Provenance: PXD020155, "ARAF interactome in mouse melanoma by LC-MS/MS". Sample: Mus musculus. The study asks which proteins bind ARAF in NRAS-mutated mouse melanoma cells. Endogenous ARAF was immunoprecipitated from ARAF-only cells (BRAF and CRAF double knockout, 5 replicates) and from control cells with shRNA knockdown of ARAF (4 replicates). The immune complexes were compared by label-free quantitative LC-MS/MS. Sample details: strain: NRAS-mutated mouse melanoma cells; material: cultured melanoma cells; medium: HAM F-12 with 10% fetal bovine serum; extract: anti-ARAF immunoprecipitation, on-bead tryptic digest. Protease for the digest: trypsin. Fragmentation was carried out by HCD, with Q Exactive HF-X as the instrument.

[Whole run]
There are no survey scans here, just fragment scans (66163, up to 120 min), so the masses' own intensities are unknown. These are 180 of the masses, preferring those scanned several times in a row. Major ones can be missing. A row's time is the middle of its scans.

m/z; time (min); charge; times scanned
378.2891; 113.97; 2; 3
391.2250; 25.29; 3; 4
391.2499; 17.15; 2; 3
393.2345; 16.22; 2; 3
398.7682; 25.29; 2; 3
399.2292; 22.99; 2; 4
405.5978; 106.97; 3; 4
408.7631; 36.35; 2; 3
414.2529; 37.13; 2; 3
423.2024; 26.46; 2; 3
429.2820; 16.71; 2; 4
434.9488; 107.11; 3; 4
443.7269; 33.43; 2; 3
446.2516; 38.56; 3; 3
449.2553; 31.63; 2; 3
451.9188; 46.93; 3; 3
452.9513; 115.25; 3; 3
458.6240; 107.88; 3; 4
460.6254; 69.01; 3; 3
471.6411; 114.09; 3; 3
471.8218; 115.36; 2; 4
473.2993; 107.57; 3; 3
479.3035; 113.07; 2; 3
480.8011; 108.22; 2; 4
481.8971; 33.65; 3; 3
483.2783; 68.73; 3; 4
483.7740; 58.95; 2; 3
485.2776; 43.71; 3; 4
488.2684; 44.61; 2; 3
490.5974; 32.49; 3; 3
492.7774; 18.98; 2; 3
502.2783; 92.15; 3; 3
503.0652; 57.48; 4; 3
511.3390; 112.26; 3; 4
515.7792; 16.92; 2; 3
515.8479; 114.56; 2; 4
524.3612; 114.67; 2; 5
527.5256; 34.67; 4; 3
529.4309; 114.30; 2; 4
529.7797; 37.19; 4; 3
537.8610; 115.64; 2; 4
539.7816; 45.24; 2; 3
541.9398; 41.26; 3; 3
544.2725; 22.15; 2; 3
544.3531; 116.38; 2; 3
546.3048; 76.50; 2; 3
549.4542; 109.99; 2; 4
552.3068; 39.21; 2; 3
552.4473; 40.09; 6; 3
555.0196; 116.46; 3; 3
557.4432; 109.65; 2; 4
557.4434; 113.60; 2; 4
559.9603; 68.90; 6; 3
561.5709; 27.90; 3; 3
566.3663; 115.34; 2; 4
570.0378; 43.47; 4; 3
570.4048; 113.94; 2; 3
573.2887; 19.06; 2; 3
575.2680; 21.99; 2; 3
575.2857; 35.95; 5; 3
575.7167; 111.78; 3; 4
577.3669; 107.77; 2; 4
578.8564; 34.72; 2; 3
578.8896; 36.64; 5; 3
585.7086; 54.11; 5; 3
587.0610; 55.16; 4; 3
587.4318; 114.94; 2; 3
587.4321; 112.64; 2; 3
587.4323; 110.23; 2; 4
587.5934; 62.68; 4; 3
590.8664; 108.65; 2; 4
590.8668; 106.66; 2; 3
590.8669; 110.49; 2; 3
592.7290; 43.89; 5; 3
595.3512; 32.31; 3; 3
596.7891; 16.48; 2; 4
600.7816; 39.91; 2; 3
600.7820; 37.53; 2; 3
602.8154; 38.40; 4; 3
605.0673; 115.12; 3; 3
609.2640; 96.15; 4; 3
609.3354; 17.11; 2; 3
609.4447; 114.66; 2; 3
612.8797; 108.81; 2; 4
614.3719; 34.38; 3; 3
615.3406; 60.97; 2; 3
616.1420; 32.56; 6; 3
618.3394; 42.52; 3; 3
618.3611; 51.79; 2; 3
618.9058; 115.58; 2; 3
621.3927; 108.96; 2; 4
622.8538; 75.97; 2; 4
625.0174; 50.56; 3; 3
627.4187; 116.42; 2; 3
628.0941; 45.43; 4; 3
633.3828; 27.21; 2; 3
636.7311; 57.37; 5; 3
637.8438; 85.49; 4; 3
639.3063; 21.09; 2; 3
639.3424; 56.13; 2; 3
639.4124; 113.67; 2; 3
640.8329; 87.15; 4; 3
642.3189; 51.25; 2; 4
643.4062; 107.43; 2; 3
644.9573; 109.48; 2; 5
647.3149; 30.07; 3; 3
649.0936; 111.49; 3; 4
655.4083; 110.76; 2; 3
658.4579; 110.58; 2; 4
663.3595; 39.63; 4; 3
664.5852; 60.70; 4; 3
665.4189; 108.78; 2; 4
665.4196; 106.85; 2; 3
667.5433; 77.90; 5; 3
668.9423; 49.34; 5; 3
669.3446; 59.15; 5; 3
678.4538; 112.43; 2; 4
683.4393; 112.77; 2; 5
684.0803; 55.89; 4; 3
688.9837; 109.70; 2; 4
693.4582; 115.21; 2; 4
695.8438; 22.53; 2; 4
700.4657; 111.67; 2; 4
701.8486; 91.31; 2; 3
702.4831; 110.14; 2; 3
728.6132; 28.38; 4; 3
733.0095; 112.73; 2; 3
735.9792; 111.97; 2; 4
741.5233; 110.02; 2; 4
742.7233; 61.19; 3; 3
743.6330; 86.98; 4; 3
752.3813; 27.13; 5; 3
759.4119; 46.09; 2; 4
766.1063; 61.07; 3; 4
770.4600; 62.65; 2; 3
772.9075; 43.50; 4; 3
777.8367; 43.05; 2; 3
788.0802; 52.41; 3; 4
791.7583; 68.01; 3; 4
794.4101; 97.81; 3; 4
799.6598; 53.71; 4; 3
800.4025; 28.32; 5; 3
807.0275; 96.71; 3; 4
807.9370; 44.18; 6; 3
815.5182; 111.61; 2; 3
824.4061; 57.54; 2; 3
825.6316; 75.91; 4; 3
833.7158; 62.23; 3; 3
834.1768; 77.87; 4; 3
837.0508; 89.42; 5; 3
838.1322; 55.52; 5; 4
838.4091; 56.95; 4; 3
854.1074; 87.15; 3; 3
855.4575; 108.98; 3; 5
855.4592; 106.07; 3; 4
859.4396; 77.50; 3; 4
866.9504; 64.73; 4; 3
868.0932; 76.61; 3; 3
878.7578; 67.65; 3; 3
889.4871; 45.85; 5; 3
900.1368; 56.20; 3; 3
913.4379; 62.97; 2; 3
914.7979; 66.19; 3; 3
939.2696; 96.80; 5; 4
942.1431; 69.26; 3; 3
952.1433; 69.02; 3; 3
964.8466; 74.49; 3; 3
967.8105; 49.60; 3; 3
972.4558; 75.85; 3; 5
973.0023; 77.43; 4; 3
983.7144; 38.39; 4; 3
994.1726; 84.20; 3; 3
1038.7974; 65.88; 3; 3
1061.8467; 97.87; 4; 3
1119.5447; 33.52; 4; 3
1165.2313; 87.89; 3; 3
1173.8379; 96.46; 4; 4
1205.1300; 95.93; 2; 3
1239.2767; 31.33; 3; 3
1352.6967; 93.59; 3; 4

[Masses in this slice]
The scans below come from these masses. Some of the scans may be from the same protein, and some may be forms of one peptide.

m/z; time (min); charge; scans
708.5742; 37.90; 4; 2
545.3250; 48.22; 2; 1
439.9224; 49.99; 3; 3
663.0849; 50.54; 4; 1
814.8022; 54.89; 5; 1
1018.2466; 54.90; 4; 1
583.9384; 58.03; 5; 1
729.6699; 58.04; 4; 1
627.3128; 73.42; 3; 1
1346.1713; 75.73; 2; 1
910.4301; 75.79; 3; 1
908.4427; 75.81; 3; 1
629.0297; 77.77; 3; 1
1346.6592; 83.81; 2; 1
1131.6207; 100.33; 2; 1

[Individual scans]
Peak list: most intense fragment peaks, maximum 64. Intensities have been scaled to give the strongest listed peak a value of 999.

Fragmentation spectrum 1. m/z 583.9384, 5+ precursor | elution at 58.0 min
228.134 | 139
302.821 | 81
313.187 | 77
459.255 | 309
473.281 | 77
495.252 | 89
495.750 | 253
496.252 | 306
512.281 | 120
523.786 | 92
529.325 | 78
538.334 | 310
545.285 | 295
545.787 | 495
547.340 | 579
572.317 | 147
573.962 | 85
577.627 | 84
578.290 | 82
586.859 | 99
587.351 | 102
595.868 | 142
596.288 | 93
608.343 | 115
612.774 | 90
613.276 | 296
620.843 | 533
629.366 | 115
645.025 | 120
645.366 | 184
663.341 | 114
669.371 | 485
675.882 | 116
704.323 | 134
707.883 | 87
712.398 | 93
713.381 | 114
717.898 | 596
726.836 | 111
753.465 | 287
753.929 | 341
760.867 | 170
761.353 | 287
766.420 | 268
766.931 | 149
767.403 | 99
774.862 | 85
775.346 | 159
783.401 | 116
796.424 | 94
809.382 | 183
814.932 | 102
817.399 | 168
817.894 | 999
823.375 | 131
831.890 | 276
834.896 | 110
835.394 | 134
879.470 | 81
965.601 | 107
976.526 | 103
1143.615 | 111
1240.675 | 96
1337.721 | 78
Peak assignments:
313.187,b3
459.255,y5
495.252,b5-NH3
512.281,b5
523.786,y10++
538.334,b10-H2O++
547.340,b10++
572.317,y11++
586.859,b11-H2O++
587.351,b11-NH3++
595.868,b11++
608.343,y18+++
620.843,y12++
645.366,PPHLSL internal
669.371,y13++
717.898,y14++
766.420,y15++
796.424,y8
965.601,b9
1143.615,y11
1240.675,y12
1337.721,y13
Likeliest peptide: QLAQALLVKQPPPPPPPPHLSLHPSAGK
Estimated probability: 0.90

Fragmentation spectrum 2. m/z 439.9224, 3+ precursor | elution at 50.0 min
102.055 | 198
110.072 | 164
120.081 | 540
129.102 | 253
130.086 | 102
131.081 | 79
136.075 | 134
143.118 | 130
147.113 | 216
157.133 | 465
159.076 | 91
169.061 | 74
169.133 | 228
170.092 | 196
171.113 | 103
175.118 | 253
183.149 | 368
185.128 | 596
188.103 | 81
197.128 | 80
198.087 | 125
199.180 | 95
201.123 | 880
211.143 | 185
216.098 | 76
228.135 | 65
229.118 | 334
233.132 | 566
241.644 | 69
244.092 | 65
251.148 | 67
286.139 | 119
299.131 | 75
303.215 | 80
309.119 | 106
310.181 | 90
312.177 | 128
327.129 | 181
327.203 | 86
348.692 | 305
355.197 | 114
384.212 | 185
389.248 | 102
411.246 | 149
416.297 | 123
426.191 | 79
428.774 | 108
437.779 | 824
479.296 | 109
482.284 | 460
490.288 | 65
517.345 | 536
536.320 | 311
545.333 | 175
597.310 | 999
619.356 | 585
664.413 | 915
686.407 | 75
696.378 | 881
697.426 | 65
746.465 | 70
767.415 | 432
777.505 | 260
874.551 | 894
Peak assignments:
102.055,Imm-E
120.081,Imm-F
129.102,y1-H2O
130.086,y1-NH3
131.081,GT-CO internal
147.113,y1
159.076,GT internal
183.149,PL-CO internal
198.087,GGT-H2O internal
201.123,a2
211.143,PL internal
216.098,GGT internal
229.118,b2
244.092,EGG internal
286.139,b3
303.215,y2
389.248,y6++
416.297,y3
428.774,y7-H2O++
437.779,y7++
479.296,y8-H2O++
517.345,y4
536.320,y10-H2O++
664.413,y5
777.505,y6
874.551,y7
Likeliest peptide: VEGGTPLFTLRK
Estimated probability: 0.99

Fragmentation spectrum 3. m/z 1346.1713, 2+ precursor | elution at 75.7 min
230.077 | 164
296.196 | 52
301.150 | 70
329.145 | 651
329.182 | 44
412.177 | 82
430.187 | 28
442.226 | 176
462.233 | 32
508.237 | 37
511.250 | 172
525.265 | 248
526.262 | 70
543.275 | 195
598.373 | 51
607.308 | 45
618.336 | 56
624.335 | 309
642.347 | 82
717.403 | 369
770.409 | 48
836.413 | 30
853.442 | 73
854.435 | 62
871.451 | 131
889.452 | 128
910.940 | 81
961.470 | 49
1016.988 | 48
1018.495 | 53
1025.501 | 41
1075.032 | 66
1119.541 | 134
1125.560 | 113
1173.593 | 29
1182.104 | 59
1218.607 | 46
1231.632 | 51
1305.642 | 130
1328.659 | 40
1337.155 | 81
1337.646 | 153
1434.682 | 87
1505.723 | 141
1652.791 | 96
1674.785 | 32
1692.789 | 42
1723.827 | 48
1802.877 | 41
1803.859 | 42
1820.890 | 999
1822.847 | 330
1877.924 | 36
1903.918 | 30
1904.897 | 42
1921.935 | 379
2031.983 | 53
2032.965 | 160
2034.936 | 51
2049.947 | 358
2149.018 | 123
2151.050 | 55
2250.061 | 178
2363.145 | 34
Peak assignments:
230.077,b2
301.150,a3
329.145,b3
329.182,TVQ internal
442.226,b4
462.233,y3
525.265,b5-H2O
543.275,b5
618.336,y4
624.335,b6-H2O
642.347,b6
717.403,y5
770.409,b7
853.442,b8-H2O
854.435,b8-NH3
871.451,b8
889.452,y7
910.940,y16++
961.470,y17++
1016.988,y18-NH3++
1018.495,y8
1025.501,y18++
1075.032,y19++
1119.541,y9
1125.560,y20++
1173.593,y21-NH3++
1182.104,y21++
1218.607,y10
1231.632,y22++
1305.642,y11
1337.155,p-H2O++
1337.646,p-NH3++
1434.682,y12
1505.723,y13
1652.791,y14
1723.827,y15
1802.877,b17
1803.859,y16-NH3
1820.890,y16
1903.918,y17-H2O
1904.897,y17-NH3
1921.935,y17
2031.983,y18-H2O
2032.965,y18-NH3
Likeliest peptide: NDVITVQTPAFAESVTEGDVRWEK
Estimated probability: 0.99

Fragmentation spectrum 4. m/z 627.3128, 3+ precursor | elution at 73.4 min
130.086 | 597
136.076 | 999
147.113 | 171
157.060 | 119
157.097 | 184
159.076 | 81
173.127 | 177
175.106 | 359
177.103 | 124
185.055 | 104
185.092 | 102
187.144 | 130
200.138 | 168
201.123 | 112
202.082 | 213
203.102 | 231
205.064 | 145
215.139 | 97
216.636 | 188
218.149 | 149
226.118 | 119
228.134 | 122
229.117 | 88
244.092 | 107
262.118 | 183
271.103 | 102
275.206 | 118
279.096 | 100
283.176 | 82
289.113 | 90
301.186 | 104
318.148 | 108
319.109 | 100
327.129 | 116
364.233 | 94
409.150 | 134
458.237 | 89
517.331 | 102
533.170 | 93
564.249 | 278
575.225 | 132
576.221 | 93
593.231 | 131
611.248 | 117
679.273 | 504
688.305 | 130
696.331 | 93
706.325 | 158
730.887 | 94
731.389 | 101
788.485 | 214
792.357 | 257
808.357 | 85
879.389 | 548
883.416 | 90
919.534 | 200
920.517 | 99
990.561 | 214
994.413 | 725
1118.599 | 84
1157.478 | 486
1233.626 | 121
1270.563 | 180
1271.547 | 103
Peak assignments:
130.086,y1-NH3
147.113,y1
185.055,b2-NH3
202.082,b2
271.103,b3-H2O
275.206,y2
289.113,b3
517.331,y4
730.887,y13++
731.389,y13++ M+1
788.485,y7
919.534,y8
990.561,y9
Likeliest peptide: SNSMNLDQAMSALLEKK
Estimated probability: 0.99

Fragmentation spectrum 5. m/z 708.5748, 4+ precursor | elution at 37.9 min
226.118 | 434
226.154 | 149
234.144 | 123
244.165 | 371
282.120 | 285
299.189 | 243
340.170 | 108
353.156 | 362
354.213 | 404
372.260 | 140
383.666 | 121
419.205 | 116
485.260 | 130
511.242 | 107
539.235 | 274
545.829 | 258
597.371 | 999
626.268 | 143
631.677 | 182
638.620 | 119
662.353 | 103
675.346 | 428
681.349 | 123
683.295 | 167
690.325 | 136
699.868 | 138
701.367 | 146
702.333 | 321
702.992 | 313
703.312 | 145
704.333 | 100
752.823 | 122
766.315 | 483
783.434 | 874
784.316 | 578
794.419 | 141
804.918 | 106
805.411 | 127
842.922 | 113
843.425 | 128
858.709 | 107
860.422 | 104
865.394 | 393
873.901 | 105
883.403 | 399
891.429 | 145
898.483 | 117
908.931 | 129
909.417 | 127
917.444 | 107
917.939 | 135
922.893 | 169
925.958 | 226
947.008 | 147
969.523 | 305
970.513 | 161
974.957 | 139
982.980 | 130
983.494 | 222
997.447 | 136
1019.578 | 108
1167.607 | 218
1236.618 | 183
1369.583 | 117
Peak assignments:
226.118,PQ internal
226.154,y2-H2O
244.165,y2
282.120,b3
299.189,y5++
353.156,b4
354.213,PQK internal
372.260,y3
383.666,b8-H2O++
485.260,y8++
511.242,a5
539.235,b5
597.371,y5
626.268,b6
683.295,b7
783.434,y7
865.394,b9-H2O
883.403,b9
925.958,y16-H3PO4++
969.523,y8
997.447,b10
1167.607,y10
1369.583,b13
Likeliest peptide: SGHAWSGTVNQEDKS[+79.9663]PTWGEPQKPK
Estimated probability: 0.95

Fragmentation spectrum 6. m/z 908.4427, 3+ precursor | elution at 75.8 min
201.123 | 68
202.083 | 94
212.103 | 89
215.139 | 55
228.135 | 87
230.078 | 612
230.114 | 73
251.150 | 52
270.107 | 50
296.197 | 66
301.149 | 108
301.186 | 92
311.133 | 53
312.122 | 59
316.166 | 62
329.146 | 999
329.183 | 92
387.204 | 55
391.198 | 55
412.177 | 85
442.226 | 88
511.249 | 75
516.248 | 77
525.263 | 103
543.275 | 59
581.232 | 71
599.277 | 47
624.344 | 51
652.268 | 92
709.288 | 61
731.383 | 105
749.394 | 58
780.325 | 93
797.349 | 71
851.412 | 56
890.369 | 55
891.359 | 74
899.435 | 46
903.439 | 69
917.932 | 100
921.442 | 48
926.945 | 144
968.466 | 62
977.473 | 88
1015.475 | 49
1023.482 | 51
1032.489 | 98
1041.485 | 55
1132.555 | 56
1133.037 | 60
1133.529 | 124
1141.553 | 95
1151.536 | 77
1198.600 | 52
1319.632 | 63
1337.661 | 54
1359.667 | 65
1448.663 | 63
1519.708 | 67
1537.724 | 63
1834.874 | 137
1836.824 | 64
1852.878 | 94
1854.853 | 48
Peak assignments:
201.123,TV internal
202.083,a2
212.103,QT-H2O internal
215.139,IT internal
228.135,VQ internal
230.078,b2
230.114,QT internal
301.149,a3
311.133,b3-H2O
312.122,b3-NH3
316.166,PAF internal
329.146,b3
329.183,TVQ internal
387.204,PAFA internal
442.226,b4
516.248,PAFAE internal
525.263,b5-H2O
543.275,b5
624.344,b6-H2O
731.383,y5-H2O
749.394,y5
903.439,y7-H2O
917.932,y16-H2O++
921.442,y7
926.945,y16++
968.466,y17-H2O++
977.473,y17++
1032.489,y8-H2O
1041.485,y18++
1132.555,y20-H2O++
1133.037,y20-NH3++
1133.529,y9-H2O
1141.553,y20++
1151.536,y9
1319.632,y11-H2O
1448.663,y12-H2O
1519.708,y13-H2O
1537.724,y13
1834.874,y16-H2O
1852.878,y16
Likeliest peptide: NDVITVQTPAFAESVTEGDVRW[+31.9898]EK
Estimated probability: 0.35

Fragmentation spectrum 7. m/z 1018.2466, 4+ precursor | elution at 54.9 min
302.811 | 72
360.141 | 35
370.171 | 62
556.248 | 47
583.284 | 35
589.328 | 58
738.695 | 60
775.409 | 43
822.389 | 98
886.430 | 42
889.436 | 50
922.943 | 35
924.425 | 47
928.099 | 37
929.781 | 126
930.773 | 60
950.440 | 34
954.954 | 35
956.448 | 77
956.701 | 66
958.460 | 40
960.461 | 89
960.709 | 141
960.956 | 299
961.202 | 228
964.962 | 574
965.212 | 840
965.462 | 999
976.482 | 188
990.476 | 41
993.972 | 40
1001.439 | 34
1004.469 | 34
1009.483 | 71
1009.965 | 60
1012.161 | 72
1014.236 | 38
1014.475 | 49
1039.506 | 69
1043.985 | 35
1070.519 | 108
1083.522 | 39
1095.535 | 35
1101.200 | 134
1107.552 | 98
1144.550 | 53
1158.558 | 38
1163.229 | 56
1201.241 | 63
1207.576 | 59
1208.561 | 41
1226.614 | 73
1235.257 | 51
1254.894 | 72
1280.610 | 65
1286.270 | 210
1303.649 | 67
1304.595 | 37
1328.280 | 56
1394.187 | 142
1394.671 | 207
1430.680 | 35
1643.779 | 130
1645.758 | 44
Peak assignments:
370.171,NPGT internal
556.248,PGTNW internal
583.284,b6
589.328,y7
775.409,y8
822.389,y16++
886.430,y17++
889.436,y9
929.781,y26+++
954.954,y18++
958.460,y10-H2O
964.962,y36++++
965.212,y36++++ M+1
965.462,y36++++ M+2
976.482,y10
990.476,y19++
1083.522,y20++
1101.200,y31+++
1163.229,y32+++
1201.241,y33+++
1286.270,y36+++
1303.649,y13
1394.187,y26++
1643.779,y16
Likeliest peptide: VNPGTNWGESLKPGPQQNWAHKPQDNNVSNWGGAASVK
Estimated probability: 0.90

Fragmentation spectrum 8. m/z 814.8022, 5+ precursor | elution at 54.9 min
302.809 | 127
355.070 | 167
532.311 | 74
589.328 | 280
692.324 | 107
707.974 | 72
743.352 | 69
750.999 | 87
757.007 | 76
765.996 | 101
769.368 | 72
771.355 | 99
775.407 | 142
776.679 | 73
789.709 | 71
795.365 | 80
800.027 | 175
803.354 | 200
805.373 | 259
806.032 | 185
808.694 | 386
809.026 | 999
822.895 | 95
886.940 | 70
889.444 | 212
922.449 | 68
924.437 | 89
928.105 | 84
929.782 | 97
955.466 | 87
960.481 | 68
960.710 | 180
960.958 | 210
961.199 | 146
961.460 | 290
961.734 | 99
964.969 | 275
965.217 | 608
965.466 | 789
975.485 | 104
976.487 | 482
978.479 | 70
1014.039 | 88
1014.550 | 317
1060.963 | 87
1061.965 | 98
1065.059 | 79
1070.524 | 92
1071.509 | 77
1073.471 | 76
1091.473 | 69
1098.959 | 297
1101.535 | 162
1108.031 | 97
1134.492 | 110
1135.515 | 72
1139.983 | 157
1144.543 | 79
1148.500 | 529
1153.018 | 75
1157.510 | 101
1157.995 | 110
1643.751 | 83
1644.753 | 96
Same neutral mass as scan 7, at another charge and at about the same time. Shared peaks include scan 7's y7, y8, y9, y10, y16 and y26+++.
Peak assignments:
532.311,y6
589.328,y7
769.368,b7
775.407,y8
822.895,b16-H2O++
886.940,b17-H2O++
889.444,y9
929.782,y26+++
976.487,y10
1643.751,y16
1644.753,y16 M+1
Likeliest peptide: VNPGTNWGESLKPGPQQNWAHKPQDNNVSNWGGAASVK
Estimated probability: 0.60

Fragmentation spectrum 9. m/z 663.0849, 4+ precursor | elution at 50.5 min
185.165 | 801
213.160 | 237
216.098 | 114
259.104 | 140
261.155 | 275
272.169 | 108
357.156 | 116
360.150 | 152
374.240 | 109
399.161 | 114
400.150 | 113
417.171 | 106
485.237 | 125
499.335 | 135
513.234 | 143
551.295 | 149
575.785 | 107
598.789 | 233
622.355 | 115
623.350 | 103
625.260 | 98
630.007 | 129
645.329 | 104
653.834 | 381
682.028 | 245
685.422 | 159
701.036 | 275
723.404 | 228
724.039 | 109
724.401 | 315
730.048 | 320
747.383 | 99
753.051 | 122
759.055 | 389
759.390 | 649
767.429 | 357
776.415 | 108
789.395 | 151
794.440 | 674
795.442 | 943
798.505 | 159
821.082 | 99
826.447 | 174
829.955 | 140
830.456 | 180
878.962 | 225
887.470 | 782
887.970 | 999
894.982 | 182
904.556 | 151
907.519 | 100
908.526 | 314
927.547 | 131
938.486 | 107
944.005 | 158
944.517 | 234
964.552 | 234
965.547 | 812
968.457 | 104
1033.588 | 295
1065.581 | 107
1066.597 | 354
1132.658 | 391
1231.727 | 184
Peak assignments:
272.169,y2
357.156,b3-H2O
499.335,y4
551.295,y14+++
682.028,y18+++
685.422,y5
701.036,y19+++
730.048,y20+++
759.055,y21+++
759.390,y21+++ M+1
798.505,y6
821.082,y22+++
826.447,y14++
894.982,y15++
927.547,y7
938.486,y16++
Likeliest peptide: STWSSGPASHTQASLSHELWKVPR
Estimated probability: 0.99
Looks chimeric with: SGNTGIATTFINK/2 at m/z 662.35, with b3 259.104, y2 261.155, b4 360.150, y3 374.240, b5 417.171, y5 622.355, y6 723.404, y7 794.440, y8 907.519

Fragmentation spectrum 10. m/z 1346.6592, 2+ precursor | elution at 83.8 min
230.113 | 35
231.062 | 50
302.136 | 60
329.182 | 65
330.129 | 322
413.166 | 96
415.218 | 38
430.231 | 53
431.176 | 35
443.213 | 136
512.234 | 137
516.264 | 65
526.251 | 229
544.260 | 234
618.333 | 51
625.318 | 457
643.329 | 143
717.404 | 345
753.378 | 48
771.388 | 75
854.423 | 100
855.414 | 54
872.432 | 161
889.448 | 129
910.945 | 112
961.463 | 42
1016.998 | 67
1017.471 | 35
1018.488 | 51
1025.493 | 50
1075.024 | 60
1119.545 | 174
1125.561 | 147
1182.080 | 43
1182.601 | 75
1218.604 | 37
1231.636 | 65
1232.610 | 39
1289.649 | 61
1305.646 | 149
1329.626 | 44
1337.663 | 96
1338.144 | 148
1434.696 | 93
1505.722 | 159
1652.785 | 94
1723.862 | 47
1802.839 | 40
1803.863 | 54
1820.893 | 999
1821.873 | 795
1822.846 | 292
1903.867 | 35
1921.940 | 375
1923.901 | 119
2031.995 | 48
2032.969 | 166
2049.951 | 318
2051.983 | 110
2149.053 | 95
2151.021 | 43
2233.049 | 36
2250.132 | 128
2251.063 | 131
Relative to scan 3, the neutral mass is about 0.98 Da heavier. The peaks in common include scan 3's y16++, y17, y17++, y18++, y19++, y20++, y21++ and y22++. Moved by the same mass: scan 3's b3 to 330.129, b4 to 443.213, b5 to 544.260, b6 to 643.329, b7 to 771.388.
Peak assignments:
230.113,QT internal
231.062,b2
302.136,a3
329.182,TVQ internal
330.129,b3
415.218,a4
430.231,TVQT internal
443.213,b4
516.264,a5
526.251,b5-H2O
544.260,b5
618.333,y4
625.318,b6-H2O
643.329,b6
717.404,y5
753.378,y13++
771.388,b7
854.423,b8-H2O
855.414,b8-NH3
872.432,b8
889.448,y7
910.945,y16++
961.463,y17++
1016.998,y18-NH3++
1018.488,y8
1025.493,y18++
1075.024,y19++
1119.545,y9
1125.561,y20++
1182.080,y21++
1218.604,y10
1231.636,y22++
1305.646,y11
1337.663,p-H2O++
1338.144,p-NH3++
1434.696,y12
1505.722,y13
1652.785,y14
1723.862,y15
1802.839,y16-H2O
1803.863,b17
1820.893,y16
1921.940,y17
2031.995,y18-H2O
2032.969,y18-NH3
2049.951,y18
2149.053,y19
2233.049,y20-NH3
2250.132,y20
Likeliest peptide: N[+0.9840]DVITVQTPAFAESVTEGDVRWEK
Estimated probability: 0.99

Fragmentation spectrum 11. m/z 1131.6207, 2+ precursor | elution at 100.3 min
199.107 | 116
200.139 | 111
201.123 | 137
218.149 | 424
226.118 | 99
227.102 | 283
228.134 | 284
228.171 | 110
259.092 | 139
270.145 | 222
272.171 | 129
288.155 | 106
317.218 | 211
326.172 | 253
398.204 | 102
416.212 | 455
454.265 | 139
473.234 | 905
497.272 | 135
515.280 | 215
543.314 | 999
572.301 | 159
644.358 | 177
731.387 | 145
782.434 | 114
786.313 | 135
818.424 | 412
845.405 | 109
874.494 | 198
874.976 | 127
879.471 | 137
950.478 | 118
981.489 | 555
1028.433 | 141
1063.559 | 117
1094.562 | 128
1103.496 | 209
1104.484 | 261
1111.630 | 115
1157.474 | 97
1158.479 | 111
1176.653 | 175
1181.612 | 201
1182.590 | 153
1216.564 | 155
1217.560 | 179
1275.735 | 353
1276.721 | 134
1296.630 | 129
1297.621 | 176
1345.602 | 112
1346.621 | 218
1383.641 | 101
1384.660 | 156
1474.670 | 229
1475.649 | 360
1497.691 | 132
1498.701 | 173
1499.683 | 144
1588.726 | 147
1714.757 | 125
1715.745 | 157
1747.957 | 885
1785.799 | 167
Peak assignments:
270.145,b3-H2O
288.155,b3
398.204,b4-H2O
416.212,b4
473.234,y5
497.272,b5-H2O
515.280,b5
572.301,y6
782.434,y16++
981.489,b10
1111.630,y11
1747.957,y18
Likeliest peptide: TSVQVPSPANGIIEALLVPDGGK
Estimated probability: 0.90

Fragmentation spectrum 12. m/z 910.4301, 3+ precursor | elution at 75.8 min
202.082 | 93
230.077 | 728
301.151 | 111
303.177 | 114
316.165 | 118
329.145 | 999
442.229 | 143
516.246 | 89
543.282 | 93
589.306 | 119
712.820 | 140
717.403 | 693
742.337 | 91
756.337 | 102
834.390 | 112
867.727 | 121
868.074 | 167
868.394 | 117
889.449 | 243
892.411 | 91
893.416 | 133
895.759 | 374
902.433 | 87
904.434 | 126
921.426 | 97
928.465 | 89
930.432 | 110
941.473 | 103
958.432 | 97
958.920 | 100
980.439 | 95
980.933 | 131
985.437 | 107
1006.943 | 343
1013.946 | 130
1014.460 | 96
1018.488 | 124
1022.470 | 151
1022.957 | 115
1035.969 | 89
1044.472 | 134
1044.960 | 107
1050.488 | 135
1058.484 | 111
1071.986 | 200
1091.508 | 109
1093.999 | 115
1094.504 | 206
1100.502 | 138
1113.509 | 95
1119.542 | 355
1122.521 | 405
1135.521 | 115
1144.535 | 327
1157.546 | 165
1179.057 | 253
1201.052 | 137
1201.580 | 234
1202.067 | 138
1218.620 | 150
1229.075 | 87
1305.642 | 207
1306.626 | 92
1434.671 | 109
Compared with scan 3, the neutral mass is about 37.94 Da heavier. Shared peaks include that scan's b4, b5, y5, y7, y8, y9, y10 and y11. Moved by the same mass, divided by the ion's charge: scan 3's y17++ to 980.439, y18++ to 1044.472, y19++ to 1093.999, y20++ to 1144.535.
Peak assignments:
202.082,a2
230.077,b2
301.151,a3
316.165,PAF internal
329.145,b3
442.229,b4
543.282,b5
717.403,y5
889.449,y7
904.434,p-H2O+++
980.439,y17++
980.933,y17++ M+1
1018.488,y8
1035.969,y18-NH3++
1044.472,y18++
1093.999,y19++
1094.504,y19++ M+1
1119.542,y9
1135.521,y20-H2O++
1144.535,y20++
1201.580,y10-NH3
1218.620,y10
1305.642,y11
Likeliest peptide: NDVITVQTPAFAESVTEGDVRWEK with a calcium ion in place of two protons (+37.947 Da) (unlocalised)
Estimated probability: 0.90

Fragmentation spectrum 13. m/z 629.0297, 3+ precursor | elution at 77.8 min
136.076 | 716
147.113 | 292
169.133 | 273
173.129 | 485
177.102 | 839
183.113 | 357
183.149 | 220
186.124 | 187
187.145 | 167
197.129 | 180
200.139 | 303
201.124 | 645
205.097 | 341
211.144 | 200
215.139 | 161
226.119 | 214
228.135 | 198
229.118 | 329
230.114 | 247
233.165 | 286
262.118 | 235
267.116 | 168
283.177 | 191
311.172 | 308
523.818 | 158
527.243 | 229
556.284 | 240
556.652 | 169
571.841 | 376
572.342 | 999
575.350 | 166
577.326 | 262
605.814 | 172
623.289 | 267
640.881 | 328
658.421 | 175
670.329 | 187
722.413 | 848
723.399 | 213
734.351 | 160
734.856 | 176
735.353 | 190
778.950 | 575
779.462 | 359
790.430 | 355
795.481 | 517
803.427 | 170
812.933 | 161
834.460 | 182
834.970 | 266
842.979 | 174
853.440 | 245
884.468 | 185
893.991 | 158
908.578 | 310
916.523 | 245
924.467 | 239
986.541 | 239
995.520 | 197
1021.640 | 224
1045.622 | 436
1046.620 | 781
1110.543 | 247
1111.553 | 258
Peak assignments:
136.076,Imm-Y
147.113,y1
173.129,a2
183.113,b2-H2O
200.139,y3-NH3++
201.124,b2
311.172,b3-H2O
575.350,y9++
605.814,b10-NH3++
640.881,y10++
658.421,y5
670.329,b11-NH3++
722.413,y11++
778.950,y12++
795.481,y6
834.460,y13-NH3++
842.979,y13++
908.578,y7
1021.640,y8
Likeliest peptide: VTQLYMQLLHEIIRK
Estimated probability: 0.99

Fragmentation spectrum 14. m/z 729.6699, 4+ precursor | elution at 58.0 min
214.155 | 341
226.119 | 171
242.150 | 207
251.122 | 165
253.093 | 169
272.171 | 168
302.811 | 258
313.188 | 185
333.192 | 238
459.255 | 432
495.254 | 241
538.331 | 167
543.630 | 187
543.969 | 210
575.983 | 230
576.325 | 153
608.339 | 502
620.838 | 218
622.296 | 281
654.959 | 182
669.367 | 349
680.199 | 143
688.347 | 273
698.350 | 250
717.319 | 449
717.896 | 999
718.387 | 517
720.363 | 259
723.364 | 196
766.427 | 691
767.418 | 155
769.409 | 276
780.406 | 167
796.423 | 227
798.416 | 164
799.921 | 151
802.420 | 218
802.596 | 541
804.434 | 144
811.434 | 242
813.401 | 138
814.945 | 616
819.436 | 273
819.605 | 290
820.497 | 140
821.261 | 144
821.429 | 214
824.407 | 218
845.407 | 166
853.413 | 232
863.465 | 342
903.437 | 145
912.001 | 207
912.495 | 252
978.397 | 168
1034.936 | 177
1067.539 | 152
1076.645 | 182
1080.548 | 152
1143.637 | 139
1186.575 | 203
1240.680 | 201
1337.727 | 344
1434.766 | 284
The same neutral mass as scan 1, at another charge and at about the same time. The peaks in common include that scan's y11, y12, y12++, y13, y13++, y14++, y15++ and y18+++.
Peak assignments:
214.155,a2
226.119,QP internal
242.150,b2
313.188,b3
459.255,y5
495.254,b5-NH3
538.331,b10-H2O++
543.630,y16+++
543.969,y16+++ M+1
575.983,y17+++
608.339,y18+++
620.838,y12++
669.367,y13++
717.896,y14++
766.427,y15++
796.423,y8
814.945,y16++
820.497,b8-NH3
863.465,y17++
912.001,y18++
912.495,y18++ M+1
1076.645,b10-NH3
1143.637,y11
1240.680,y12
1337.727,y13
1434.766,y14
Likeliest peptide: QLAQALLVKQPPPPPPPPHLSLHPSAGK
Estimated probability: 0.90

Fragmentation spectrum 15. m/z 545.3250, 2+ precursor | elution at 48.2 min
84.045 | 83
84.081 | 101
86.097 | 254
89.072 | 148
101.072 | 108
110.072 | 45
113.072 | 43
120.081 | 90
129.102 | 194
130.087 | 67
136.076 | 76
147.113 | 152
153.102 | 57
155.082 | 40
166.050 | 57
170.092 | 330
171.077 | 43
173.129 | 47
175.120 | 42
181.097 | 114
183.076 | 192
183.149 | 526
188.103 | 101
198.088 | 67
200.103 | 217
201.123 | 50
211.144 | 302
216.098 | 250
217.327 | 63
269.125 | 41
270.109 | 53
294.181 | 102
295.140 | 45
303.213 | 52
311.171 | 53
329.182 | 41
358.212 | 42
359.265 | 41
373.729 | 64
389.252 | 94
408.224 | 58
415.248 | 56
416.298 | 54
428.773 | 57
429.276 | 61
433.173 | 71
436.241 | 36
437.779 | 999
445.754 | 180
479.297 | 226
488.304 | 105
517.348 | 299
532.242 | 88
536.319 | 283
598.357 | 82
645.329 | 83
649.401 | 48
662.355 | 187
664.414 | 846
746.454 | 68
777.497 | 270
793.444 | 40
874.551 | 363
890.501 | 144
Relative to scan 2, the neutral mass is about 228.11 Da lighter. Shared peaks include that scan's y2, y3, y4, y5, y6, y6++, y7 and y7++.
Peak assignments:
84.081,Imm-K-NH3
86.097,Imm-L/I
120.081,Imm-F
129.102,y1-H2O
130.087,y1-NH3
147.113,y1
183.149,PL-CO internal
188.103,a3
198.088,b3-H2O
211.144,PL internal
216.098,b3
295.140,b4-H2O
303.213,y2
358.212,PLF internal
389.252,y6++
408.224,b5-H2O
416.298,y3
428.773,y7-H2O++
429.276,y7-H2O++ M+1
437.779,y7++
479.297,y8-H2O++
488.304,y8++
517.348,y4
536.319,p-H2O++
664.414,y5
777.497,y6
874.551,y7
Likeliest peptide: GGTPLFTLRK
Estimated probability: 0.99

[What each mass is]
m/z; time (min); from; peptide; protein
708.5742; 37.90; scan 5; SGHAWSGTVNQEDKS[+79.9663]PTWGEPQKPK; Tnrc6c
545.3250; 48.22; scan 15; GGTPLFTLRK; Dlst
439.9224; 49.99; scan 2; VEGGTPLFTLRK; Dlst
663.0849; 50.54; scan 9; STWSSGPASHTQASLSHELWKVPR; Tnrc6c
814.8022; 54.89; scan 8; VNPGTNWGESLKPGPQQNWAHKPQDNNVSNWGGAASVK (uncertain); Tnrc6c, if the peptide is right
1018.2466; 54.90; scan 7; VNPGTNWGESLKPGPQQNWAHKPQDNNVSNWGGAASVK; Tnrc6c
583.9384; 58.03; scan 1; QLAQALLVKQPPPPPPPPHLSLHPSAGK; Tnrc6c
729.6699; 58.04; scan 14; QLAQALLVKQPPPPPPPPHLSLHPSAGK; Tnrc6c
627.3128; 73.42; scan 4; SNSMNLDQAMSALLEKK; Tnrc6c
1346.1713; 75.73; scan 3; NDVITVQTPAFAESVTEGDVRWEK; Dlst
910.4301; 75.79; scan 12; NDVITVQTPAFAESVTEGDVRWEK, carrying a calcium ion in place of two protons (+37.947 Da) at an undetermined site; Dlst
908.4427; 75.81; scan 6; NDVITVQTPAFAESVTEGDVRW[+31.9898]EK (only a guess); Dlst, if the peptide is right
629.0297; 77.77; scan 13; VTQLYMQLLHEIIRK; Angptl2 (or a close relative)
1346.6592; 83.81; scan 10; N[+0.9840]DVITVQTPAFAESVTEGDVRWEK; Dlst
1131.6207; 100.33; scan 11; TSVQVPSPANGIIEALLVPDGGK; Dlst

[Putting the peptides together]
- Scans 1, 4, 5, 7, 9 and 14: 5 peptides of Trinucleotide repeat-containing gene 6C protein (Tnrc6c, Q3UHC0). These scans cover residues 554-578, 649-686, 958-974, 1205-1232 and 1443-1466 of its 1690 residues. Scan 8 may belong here too.
- Scans 2, 3, 10, 11, 12 and 15: 4 peptides of Dihydrolipoyllysine-residue succinyltransferase component of 2-oxoglutarate dehydrogenase complex, mitochondrial (Dlst, Q9D2G2). These scans cover residues 69-92 and 112-146 of its 454 residues. Scan 6 may belong here too.